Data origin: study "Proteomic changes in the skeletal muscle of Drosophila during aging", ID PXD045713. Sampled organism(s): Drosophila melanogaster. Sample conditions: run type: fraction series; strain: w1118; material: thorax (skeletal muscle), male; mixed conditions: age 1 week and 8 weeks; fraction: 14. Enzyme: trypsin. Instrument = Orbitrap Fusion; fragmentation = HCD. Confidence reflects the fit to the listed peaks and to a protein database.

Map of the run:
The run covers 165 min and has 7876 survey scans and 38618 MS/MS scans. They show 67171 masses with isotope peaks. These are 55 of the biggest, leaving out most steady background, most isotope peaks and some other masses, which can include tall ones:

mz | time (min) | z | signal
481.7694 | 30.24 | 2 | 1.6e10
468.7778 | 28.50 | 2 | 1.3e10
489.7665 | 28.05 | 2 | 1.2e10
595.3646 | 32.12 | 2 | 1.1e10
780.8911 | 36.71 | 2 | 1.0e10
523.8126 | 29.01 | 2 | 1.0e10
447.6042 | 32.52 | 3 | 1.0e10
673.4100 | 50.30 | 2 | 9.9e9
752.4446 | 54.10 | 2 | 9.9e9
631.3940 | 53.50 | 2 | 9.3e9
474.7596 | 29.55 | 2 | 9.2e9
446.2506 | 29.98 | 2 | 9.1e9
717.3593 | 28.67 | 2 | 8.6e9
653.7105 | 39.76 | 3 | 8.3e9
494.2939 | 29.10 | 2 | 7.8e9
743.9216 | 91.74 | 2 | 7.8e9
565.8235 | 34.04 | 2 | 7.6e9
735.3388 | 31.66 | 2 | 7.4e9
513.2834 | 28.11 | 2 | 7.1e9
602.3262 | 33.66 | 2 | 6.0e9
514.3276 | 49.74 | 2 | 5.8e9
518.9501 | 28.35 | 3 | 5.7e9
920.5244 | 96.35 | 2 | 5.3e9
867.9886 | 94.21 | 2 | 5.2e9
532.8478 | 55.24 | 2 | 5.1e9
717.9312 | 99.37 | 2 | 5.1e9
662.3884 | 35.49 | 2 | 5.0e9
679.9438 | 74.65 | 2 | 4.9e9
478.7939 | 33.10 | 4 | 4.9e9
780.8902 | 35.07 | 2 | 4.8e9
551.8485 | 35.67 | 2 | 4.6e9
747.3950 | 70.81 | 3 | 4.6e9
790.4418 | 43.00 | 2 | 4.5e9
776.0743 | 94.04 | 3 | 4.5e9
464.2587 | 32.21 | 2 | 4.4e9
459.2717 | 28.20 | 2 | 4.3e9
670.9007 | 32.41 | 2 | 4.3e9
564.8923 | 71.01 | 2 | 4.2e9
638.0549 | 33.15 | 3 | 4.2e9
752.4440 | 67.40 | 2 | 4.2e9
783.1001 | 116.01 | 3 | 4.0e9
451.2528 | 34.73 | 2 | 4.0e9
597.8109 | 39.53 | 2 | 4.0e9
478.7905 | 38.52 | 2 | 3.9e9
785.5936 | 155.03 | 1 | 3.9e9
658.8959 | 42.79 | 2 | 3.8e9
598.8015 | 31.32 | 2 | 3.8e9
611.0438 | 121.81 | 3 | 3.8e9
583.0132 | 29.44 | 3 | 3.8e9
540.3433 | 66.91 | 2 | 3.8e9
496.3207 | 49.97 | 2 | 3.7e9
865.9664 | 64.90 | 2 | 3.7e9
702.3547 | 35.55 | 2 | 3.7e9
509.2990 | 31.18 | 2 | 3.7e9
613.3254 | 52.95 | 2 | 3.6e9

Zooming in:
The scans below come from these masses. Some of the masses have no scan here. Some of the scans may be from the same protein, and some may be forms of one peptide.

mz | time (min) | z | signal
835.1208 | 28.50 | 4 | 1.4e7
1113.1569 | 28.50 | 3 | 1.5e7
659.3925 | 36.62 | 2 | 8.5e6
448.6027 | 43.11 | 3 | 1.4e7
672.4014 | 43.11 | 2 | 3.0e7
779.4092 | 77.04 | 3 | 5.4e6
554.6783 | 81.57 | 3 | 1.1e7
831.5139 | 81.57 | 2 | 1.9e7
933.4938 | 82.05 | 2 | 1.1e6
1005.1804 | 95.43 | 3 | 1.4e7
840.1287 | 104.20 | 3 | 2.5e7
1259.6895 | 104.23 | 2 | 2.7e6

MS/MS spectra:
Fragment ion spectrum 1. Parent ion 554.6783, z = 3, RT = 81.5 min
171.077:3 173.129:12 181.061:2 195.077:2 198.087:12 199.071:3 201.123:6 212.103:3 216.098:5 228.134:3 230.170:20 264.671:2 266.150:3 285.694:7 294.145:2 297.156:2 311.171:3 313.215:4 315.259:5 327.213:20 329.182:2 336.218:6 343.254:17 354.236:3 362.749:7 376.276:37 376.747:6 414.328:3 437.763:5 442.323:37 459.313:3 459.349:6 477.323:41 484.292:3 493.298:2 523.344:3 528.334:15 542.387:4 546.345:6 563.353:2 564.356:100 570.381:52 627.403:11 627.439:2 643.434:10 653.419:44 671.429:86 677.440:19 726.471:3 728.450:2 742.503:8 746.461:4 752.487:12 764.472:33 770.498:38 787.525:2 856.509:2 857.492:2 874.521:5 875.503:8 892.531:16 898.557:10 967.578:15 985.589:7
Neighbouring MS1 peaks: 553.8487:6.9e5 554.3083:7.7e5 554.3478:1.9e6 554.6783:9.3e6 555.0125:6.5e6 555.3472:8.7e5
Peak labels: 376.28 = y1 +K(tmt), 477.32 = y2 +T, 564.36 = y3 +S, 677.44 = y4 +L, 764.47 = y5 +S, 892.53 = y6 +Q, 343.25 = b1 +(tmt)-L, 442.32 = b2 +V, 570.38 = b3 +Q, 671.43 = b4 +T, 770.50 = b5 +V, 898.56 = b6 +Q, 985.59 = b7 +S, 459.31 = y2-H2O, 546.35 = y3-H2O, 746.46 = y5-H2O, 874.52 = y6-H2O, 875.50 = y6-NH3, 437.76 = y6-H2O²⁺, 653.42 = b4-H2O, 752.49 = b5-H2O, 967.58 = b7-H2O, 315.26 = a1, 414.33 = a2, 542.39 = a3, 643.43 = a4, 742.50 = a5, 173.13 = int(TV-CO), 198.09 = int(QS-H2O), 201.12 = int(TV), 216.10 = int(QS), 228.13 = int(VQ), 311.17 = int(VQT-H2O), 329.18 = int(VQT), 230.17 = cleaved tag
Candidate: (tmt)-LVQTVQSLSTK(tmt)
Estimated probability: 99%
From: E3 ubiquitin-protein ligase lubel (LUBEL, Q8IPJ3)

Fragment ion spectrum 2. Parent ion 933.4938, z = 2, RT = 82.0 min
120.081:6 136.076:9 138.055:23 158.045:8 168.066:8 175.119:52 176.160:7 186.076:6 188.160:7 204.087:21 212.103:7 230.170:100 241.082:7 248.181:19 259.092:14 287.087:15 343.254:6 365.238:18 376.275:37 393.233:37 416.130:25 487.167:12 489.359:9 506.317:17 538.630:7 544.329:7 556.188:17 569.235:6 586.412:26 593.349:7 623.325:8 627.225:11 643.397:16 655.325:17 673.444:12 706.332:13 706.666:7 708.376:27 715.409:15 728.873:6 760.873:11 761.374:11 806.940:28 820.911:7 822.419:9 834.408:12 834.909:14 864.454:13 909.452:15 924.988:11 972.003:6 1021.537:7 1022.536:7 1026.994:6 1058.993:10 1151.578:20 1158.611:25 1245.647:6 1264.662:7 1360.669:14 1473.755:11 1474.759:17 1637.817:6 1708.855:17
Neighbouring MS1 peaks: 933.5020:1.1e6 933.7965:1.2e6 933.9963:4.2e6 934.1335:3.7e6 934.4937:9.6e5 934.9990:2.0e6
Peak labels: 175.12 = y1 +R, 715.41 = y6, 1158.61 = y10, 1360.67 = y12 +SD, 1473.76 = y13 +L, 393.23 = b1 +(tmt)-Y, 506.32 = b2 +L, 593.35 = b3 +S, 708.38 = b4 +D, 822.42 = b5 +N, 909.45 = b6 +S, 1022.54 = b7 +L, 1151.58 = b8 +E, 1264.66 = b9 +L, 728.87 = y13-NH3²⁺, 365.24 = a1, 924.99 = p-NH3²⁺, 136.08 = imm. Y, 230.17 = cleaved tag, 1474.76 = y13 M+1
Candidate: (tmt)-YLSDNSLELAQLDR
Estimated probability: 99%
From: Histone PARylation factor 1-like (CG1218, Q9VNI3)

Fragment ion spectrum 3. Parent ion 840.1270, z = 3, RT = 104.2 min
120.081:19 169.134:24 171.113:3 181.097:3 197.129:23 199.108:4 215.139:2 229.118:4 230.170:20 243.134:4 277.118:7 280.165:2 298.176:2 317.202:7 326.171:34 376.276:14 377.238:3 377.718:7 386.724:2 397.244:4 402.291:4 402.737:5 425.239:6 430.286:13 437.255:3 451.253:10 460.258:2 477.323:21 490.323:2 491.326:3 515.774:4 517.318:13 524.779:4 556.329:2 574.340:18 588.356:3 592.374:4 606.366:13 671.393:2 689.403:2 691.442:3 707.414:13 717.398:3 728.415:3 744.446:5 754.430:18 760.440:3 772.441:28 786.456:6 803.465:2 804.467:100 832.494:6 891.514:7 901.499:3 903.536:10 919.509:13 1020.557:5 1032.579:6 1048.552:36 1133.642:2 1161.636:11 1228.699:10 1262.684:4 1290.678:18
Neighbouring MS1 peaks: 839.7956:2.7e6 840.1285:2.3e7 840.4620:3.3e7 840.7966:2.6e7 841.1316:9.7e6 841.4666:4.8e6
Peak labels: 376.28 = y1 +K(tmt), 477.32 = y2 +T, 606.37 = y3 +E, 707.41 = y4 +T, 804.47 = y5 +P, 402.74 = y5²⁺, 903.54 = y6 +V, 1032.58 = y7 +E, 1228.70 = y9 +PV, 317.20 = b1 +(tmt)-S, 430.29 = b2 +I, 517.32 = b3 +S, 574.34 = b4 +G, 671.39 = b5 +P, 772.44 = b6 +T, 919.51 = b7 +F, 1048.55 = b8 +E, 1161.64 = b9 +L, 1290.68 = b10 +E, 588.36 = y3-H2O, 689.40 = y4-H2O, 786.46 = y5-H2O, 556.33 = b4-H2O, 754.43 = b6-H2O, 901.50 = b7-H2O, 402.29 = a2, 744.45 = a6, 891.51 = a7, 1020.56 = a8, 1133.64 = a9, 1262.68 = a10, 169.13 = int(PV-CO), 171.11 = int(PT-CO), 181.10 = int(PT-H2O), 197.13 = int(PV), 199.11 = int(PT), 215.14 = int(EL-CO), 229.12 = int(VE), 243.13 = int(EL), 277.12 = int(FE), 280.17 = int(VPT-H2O), 298.18 = int(VPT), 326.17 = int(EPV), 425.24 = int(PVEV), 120.08 = imm. F, 230.17 = cleaved tag
Candidate: (tmt)-SISGPTFELEPVEVPTETK(tmt)
Estimated probability: 99%
From: Protein no-on-transient A (nonA, Q04047)

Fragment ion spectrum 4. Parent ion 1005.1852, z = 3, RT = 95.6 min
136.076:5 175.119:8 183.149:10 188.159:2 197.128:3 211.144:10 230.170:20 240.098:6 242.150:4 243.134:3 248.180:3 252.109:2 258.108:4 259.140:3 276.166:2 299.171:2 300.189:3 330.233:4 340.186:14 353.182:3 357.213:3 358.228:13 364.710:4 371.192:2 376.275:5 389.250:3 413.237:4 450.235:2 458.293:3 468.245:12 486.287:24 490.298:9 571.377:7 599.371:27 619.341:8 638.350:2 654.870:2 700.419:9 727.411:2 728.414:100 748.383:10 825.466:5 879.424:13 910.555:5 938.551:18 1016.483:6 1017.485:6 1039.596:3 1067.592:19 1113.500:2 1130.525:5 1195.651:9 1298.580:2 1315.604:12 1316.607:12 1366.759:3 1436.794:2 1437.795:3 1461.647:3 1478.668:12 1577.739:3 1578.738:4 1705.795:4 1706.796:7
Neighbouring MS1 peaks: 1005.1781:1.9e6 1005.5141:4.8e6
Peak labels: 175.12 = y1 +R, 276.17 = y2 +T, 389.25 = y3 +L, 490.30 = y4 +T, 619.34 = y5 +E, 748.38 = y6 +E, 879.42 = y7 +M, 1016.48 = y8 +H, 1130.53 = y9 +N, 1315.60 = y11 +GQ, 1478.67 = y12 +Y, 1577.74 = y13 +V, 1705.80 = y15 +GA, 358.23 = b1 +(tmt)-Q, 486.29 = b2 +Q, 599.37 = b3 +L, 728.41 = b4 +E, 825.47 = b5 +P, 938.55 = b6 +L, 1067.59 = b7 +E, 1195.65 = b8 +Q, 1436.79 = b11 +LGA, 259.14 = y2-NH3, 1113.50 = y9-NH3, 1298.58 = y11-NH3, 1461.65 = y12-NH3, 330.23 = a1, 458.29 = a2, 571.38 = a3, 700.42 = a4, 910.56 = a6, 1039.60 = a7, 183.15 = int(PL-CO), 211.14 = int(PL), 240.10 = int(EQ-H2O), 242.15 = int(QL), 243.13 = int(LE), 252.11 = int(NH), 258.11 = int(EQ), 299.17 = int(QLG), 340.19 = int(LEP), 353.18 = int(QLE-H2O), 371.19 = int(QLE), 468.25 = int(QLEP), 638.35 = int(PLEQLG), 136.08 = imm. Y, 230.17 = cleaved tag, 1017.49 = y8 M+1, 1316.61 = y11 M+1, 1437.80 = b11 M+1, 1578.74 = y13 M+1, 1706.80 = y15 M+1
Candidate: (tmt)-QQLEPLEQLGAVYGQNHMEETLTR
Estimated probability: 99%
From: Blistery, isoform A (by, Q9VHC3)

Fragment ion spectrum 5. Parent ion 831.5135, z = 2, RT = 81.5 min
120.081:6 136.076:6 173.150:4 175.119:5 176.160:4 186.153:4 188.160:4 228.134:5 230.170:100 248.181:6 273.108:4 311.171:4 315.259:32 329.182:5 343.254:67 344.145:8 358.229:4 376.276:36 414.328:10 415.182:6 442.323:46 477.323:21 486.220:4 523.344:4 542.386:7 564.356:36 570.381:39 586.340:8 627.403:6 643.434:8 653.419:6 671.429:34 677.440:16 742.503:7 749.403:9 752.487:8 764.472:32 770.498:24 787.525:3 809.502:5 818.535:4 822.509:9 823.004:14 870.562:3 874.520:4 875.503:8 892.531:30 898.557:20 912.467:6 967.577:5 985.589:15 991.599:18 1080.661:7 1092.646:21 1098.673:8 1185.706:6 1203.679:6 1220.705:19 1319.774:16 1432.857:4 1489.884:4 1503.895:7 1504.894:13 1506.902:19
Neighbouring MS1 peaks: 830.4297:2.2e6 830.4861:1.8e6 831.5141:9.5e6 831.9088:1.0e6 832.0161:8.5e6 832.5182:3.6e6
Same neutral mass as scan 1, in a different charge state and at about the same time. Recurring here: scan 1's b6, b7, y1, y2, y3, y4, y5 and y6.
Peak labels: 376.28 = y1 +K(tmt), 477.32 = y2 +T, 564.36 = y3 +S, 677.44 = y4 +L, 764.47 = y5 +S, 892.53 = y6 +Q, 991.60 = y7 +V, 1092.65 = y8 +T, 1220.71 = y9 +Q, 1319.77 = y10 +V, 343.25 = b1 +(tmt)-L, 442.32 = b2 +V, 570.38 = b3 +Q, 671.43 = b4 +T, 770.50 = b5 +V, 898.56 = b6 +Q, 985.59 = b7 +S, 1098.67 = b8 +L, 1185.71 = b9 +S, 874.52 = y6-H2O, 875.50 = y6-NH3, 1203.68 = y9-NH3, 653.42 = b4-H2O, 752.49 = b5-H2O, 967.58 = b7-H2O, 1080.66 = b8-H2O, 315.26 = a1, 414.33 = a2, 542.39 = a3, 643.43 = a4, 742.50 = a5, 870.56 = a6, 822.51 = p-H2O²⁺, 823.00 = p-NH3²⁺, 228.13 = int(VQ), 311.17 = int(VQT-H2O), 329.18 = int(VQT), 230.17 = cleaved tag
Candidate: (tmt)-LVQTVQSLSTK(tmt)
Estimated probability: 99%
From: E3 ubiquitin-protein ligase lubel (LUBEL, Q8IPJ3)

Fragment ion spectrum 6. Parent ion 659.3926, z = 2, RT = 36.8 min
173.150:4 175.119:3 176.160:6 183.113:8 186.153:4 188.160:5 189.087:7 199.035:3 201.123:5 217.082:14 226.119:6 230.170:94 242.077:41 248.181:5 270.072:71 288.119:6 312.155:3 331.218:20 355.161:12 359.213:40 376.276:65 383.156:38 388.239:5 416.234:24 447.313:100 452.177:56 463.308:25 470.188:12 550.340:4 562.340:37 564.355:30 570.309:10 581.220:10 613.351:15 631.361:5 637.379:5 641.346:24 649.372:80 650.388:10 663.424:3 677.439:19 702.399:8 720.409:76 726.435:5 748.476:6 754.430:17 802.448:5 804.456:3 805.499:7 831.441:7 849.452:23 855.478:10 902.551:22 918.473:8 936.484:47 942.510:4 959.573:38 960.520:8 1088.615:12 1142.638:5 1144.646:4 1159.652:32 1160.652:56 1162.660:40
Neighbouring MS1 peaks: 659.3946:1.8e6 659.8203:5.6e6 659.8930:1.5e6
Peak labels: 376.28 = y1 +K(tmt), 463.31 = y2 +S, 564.36 = y3 +T, 677.44 = y4 +L, 748.48 = y5 +A, 805.50 = y6 +G, 902.55 = y7 +P, 959.57 = y8 +G, 359.21 = b1 +(tmt)-E, 416.23 = b2 +G, 570.31 = b4 +PG, 641.35 = b5 +A, 754.43 = b6 +L, 855.48 = b7 +T, 942.51 = b8 +S, 331.22 = a1, 388.24 = a2, 613.35 = a5, 726.44 = a6, 650.39 = p-H2O²⁺, 226.12 = int(PGA), 230.17 = cleaved tag
Candidate: (tmt)-EGPGALTSK(tmt)
Estimated probability: 99%
From: Mitochondrial thiamine pyrophosphate carrier (Tpc1, Q7K0L7)

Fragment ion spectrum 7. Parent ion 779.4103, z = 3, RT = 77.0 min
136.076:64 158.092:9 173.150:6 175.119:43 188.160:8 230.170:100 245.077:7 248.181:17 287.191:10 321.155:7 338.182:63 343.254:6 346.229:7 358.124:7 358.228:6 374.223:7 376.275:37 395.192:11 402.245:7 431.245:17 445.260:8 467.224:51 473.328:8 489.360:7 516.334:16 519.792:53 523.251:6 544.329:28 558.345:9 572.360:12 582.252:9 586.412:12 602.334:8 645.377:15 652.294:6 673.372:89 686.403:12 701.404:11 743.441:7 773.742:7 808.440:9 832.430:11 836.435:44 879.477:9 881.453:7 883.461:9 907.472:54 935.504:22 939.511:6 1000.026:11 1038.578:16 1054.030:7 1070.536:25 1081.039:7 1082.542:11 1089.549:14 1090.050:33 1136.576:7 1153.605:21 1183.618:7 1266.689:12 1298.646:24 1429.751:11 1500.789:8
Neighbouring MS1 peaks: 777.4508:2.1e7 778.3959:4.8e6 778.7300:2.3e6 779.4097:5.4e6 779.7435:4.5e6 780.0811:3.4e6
Peak labels: 175.12 = y1 +R, 338.18 = y2 +Y, 467.22 = y3 +E, 582.25 = y4 +D, 939.51 = y5 +K(tmt), 1038.58 = y6 +V, 519.79 = y6²⁺, 1153.61 = y7 +D, 1266.69 = y8 +I, 1429.75 = y9 +Y, 1500.79 = y10 +A, 832.43 = y11²⁺ +Y, 287.19 = b1 +(tmt)-G, 374.22 = b2 +S, 431.25 = b3 +G, 544.33 = b4 +L, 673.37 = b5 +E, 836.44 = b6 +Y, 907.47 = b7 +A, 1070.54 = b8 +Y, 1183.62 = b9 +I, 1298.65 = b10 +D, 935.50 = b13²⁺ +VK(tmt)D, 1000.03 = b14²⁺ +E, 158.09 = y1-NH3, 321.16 = y2-NH3, 1136.58 = y7-NH3, 346.23 = a2, 516.33 = a4, 645.38 = a5, 808.44 = a6, 879.48 = a7, 773.74 = p-NH3³⁺, 245.08 = int(DE), 572.36 = int(DVK(tmt)), 602.33 = int(K(tmt)DE), 701.40 = int(VK(tmt)DE), 136.08 = imm. Y, 230.17 = cleaved tag
Candidate: (tmt)-GSGLEYAYIDVK(tmt)DEYR
Estimated probability: 99%
From: Dynein light intermediate chain (Dlic, Q9VZ20)

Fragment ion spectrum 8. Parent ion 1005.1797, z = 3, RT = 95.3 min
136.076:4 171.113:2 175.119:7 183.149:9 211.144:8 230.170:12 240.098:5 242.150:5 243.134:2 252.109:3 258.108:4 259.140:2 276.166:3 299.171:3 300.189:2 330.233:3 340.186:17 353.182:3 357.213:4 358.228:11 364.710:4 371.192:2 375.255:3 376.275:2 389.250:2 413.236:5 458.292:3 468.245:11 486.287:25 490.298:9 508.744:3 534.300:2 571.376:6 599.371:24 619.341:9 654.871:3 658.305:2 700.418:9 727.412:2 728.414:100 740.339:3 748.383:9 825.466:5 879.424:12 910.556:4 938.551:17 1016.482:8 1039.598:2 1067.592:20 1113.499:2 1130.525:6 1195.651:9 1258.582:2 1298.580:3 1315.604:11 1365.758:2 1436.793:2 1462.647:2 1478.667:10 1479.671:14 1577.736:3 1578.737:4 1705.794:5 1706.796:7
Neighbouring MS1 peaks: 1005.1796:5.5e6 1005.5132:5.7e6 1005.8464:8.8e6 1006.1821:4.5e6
Same precursor as scan 4 and at about the same time. The peaks in common include that scan's y6, y7, y8, y9, y11, y12, y13 and y15.
Peak labels: 175.12 = y1 +R, 276.17 = y2 +T, 389.25 = y3 +L, 490.30 = y4 +T, 619.34 = y5 +E, 748.38 = y6 +E, 879.42 = y7 +M, 1016.48 = y8 +H, 508.74 = y8²⁺, 1130.53 = y9 +N, 1258.58 = y10 +Q, 1315.60 = y11 +G, 658.31 = y11²⁺, 1478.67 = y12 +Y, 1577.74 = y13 +V, 1705.79 = y15 +GA, 358.23 = b1 +(tmt)-Q, 486.29 = b2 +Q, 599.37 = b3 +L, 728.41 = b4 +E, 825.47 = b5 +P, 938.55 = b6 +L, 1067.59 = b7 +E, 1195.65 = b8 +Q, 1365.76 = b10 +LG, 1436.79 = b11 +A, 259.14 = y2-NH3, 1113.50 = y9-NH3, 1298.58 = y11-NH3, 330.23 = a1, 458.29 = a2, 571.38 = a3, 700.42 = a4, 910.56 = a6, 1039.60 = a7, 171.11 = int(LG), 183.15 = int(PL-CO), 211.14 = int(PL), 240.10 = int(EQ-H2O), 242.15 = int(QL), 243.13 = int(LE), 252.11 = int(NH), 258.11 = int(EQ), 299.17 = int(QLG), 340.19 = int(LEP), 353.18 = int(QLE-H2O), 371.19 = int(QLE), 468.25 = int(QLEP), 136.08 = imm. Y, 230.17 = cleaved tag, 1479.67 = y12 M+1, 1578.74 = y13 M+1, 1706.80 = y15 M+1
Candidate: (tmt)-QQLEPLEQLGAVYGQNHMEETLTR
Estimated probability: 99%
From: Blistery, isoform A (by, Q9VHC3)

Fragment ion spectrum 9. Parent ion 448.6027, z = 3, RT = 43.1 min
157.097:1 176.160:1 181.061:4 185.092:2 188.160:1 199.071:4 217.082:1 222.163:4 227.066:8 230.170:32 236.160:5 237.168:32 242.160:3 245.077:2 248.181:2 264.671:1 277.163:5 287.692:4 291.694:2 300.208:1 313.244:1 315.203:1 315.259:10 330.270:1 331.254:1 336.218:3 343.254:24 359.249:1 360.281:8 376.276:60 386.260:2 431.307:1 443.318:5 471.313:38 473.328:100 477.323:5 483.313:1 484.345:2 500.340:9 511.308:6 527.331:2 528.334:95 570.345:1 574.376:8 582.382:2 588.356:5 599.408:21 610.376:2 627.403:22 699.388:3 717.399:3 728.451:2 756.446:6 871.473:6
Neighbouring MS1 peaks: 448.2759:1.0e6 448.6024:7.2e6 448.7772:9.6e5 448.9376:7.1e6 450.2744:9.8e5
Peak labels: 376.28 = y1 +K(tmt), 473.33 = y2 +P, 237.17 = y2²⁺, 588.36 = y3 +D, 717.40 = y4 +E, 343.25 = b1 +(tmt)-L, 471.31 = b2 +Q, 528.33 = b3 +G, 627.40 = b4 +V, 756.45 = b5 +E, 871.47 = b6 +D, 359.25 = y1-NH3, 570.35 = y3-H2O, 699.39 = y4-H2O, 511.31 = b3-NH3, 610.38 = b4-NH3, 315.26 = a1, 443.32 = a2, 500.34 = a3, 599.41 = a4, 728.45 = a5, 157.10 = int(GV), 217.08 = int(ED-CO), 227.07 = int(ED-H2O), 245.08 = int(ED), 230.17 = cleaved tag
Candidate: (tmt)-LQGVEDPK(tmt)
Estimated probability: 99%
From: Dynein light intermediate chain (Dlic, Q9VZ20)

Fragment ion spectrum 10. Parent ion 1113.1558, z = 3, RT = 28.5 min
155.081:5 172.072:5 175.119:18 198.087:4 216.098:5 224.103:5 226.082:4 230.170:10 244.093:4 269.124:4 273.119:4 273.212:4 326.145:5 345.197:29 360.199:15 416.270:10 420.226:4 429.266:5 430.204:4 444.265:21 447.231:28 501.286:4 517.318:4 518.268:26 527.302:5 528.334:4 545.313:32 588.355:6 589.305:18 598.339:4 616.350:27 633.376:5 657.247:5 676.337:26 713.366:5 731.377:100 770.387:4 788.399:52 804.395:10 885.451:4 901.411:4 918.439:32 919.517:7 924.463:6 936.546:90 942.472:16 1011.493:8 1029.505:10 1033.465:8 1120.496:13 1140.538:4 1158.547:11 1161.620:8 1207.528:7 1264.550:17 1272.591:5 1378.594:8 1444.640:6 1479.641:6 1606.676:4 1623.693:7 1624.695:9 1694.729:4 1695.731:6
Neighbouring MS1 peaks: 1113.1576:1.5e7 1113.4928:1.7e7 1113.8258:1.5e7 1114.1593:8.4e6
Peak labels: 175.12 = y1 +R, 360.20 = y3 +GQ, 447.23 = y4 +S, 518.27 = y5 +A, 589.31 = y6 +A, 676.34 = y7 +S, 804.40 = y8 +Q, 918.44 = y9 +N, 1033.47 = y10 +D, 1120.50 = y11 +S, 1207.53 = y12 +S, 1264.55 = y13 +G, 1378.59 = y14 +N, 1479.64 = y15 +T, 1623.69 = y17 +GS, 1694.73 = y18 +A, 345.20 = b1 +(tmt)-D, 444.27 = b2 +V, 545.31 = b3 +T, 616.35 = b4 +A, 731.38 = b5 +D, 788.40 = b6 +G, 885.45 = b7 +P, 942.47 = b8 +G, 1029.51 = b9 +S, 1158.55 = b10 +E, 1272.59 = b11 +N, 1444.64 = b13 +GD, 430.20 = y4-NH3, 901.41 = y9-NH3, 1606.68 = y17-NH3, 527.30 = b3-H2O, 598.34 = b4-H2O, 713.37 = b5-H2O, 770.39 = b6-H2O, 924.46 = b8-H2O, 1011.49 = b9-H2O, 1140.54 = b10-H2O, 416.27 = a2, 517.32 = a3, 588.36 = a4, 155.08 = int(GP), 172.07 = int(NG), 198.09 = int(TN-H2O), 216.10 = int(TN), 226.08 = int(EN-H2O), 244.09 = int(EN), 273.12 = int(TNG), 230.17 = cleaved tag, 1624.70 = y17 M+1, 1695.73 = y18 M+1
Candidate: (tmt)-DVTADGPGSENGDAGAAGSTNGSSDNQSAASGQR
Estimated probability: 99%
From: RNA-binding protein squid (sqd, Q08473)

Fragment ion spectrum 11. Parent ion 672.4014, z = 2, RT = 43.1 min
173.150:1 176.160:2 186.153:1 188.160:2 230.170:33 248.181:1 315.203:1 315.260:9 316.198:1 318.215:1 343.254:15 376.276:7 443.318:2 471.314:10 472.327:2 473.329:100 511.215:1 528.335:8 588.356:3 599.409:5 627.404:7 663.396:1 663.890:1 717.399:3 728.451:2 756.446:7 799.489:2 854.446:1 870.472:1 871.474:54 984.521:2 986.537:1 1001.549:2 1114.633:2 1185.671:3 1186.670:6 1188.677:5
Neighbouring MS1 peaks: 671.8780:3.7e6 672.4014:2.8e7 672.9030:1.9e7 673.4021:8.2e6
The same neutral mass as scan 9, in a different charge state and at about the same time. Recurring here: scan 9's b3, b4, b5, b6, y1, y2, y3 and y4.
Peak labels: 376.28 = y1 +K(tmt), 473.33 = y2 +P, 588.36 = y3 +D, 717.40 = y4 +E, 1001.55 = y7 +QGV, 343.25 = b1 +(tmt)-L, 471.31 = b2 +Q, 528.34 = b3 +G, 627.40 = b4 +V, 756.45 = b5 +E, 871.47 = b6 +D, 984.52 = y7-NH3, 854.45 = b6-NH3, 315.26 = a1, 443.32 = a2, 599.41 = a4, 728.45 = a5, 663.40 = p-H2O²⁺, 663.89 = p-NH3²⁺, 230.17 = cleaved tag
Candidate: (tmt)-LQGVEDPK(tmt)
Estimated probability: 99%
From: Dynein light intermediate chain (Dlic, Q9VZ20)

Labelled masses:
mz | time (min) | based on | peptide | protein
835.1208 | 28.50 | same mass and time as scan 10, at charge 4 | (tmt)-DVTADGPGSENGDAGAAGSTNGSSDNQSAASGQR | sqd
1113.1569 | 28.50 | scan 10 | (tmt)-DVTADGPGSENGDAGAAGSTNGSSDNQSAASGQR | sqd
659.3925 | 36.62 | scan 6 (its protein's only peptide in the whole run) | (tmt)-EGPGALTSK(tmt) | Tpc1 (rests on one peptide)
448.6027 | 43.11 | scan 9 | (tmt)-LQGVEDPK(tmt) | Dlic
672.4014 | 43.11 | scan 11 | (tmt)-LQGVEDPK(tmt) | Dlic
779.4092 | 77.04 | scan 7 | (tmt)-GSGLEYAYIDVK(tmt)DEYR | Dlic
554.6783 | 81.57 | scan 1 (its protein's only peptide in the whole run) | (tmt)-LVQTVQSLSTK(tmt) | LUBEL (rests on one peptide)
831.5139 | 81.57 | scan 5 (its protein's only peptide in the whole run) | (tmt)-LVQTVQSLSTK(tmt) | LUBEL (rests on one peptide)
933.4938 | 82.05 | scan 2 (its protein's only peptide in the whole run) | (tmt)-YLSDNSLELAQLDR | CG1218 (rests on one peptide)
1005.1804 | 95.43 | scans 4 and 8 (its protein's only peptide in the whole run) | (tmt)-QQLEPLEQLGAVYGQNHMEETLTR | Blistery, isoform A (Q9VHC3) (rests on one peptide)
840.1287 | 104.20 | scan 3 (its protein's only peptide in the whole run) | (tmt)-SISGPTFELEPVEVPTETK(tmt) | nonA (rests on one peptide)
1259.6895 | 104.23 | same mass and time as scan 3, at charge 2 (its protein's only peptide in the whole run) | (tmt)-SISGPTFELEPVEVPTETK(tmt) | nonA (rests on one peptide)

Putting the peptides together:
- Scans 7, 9 and 11: 2 peptides of Dynein light intermediate chain (Dlic, Q9VZ20). These scans cover residues 69-76 and 78-93 of its 493 residues.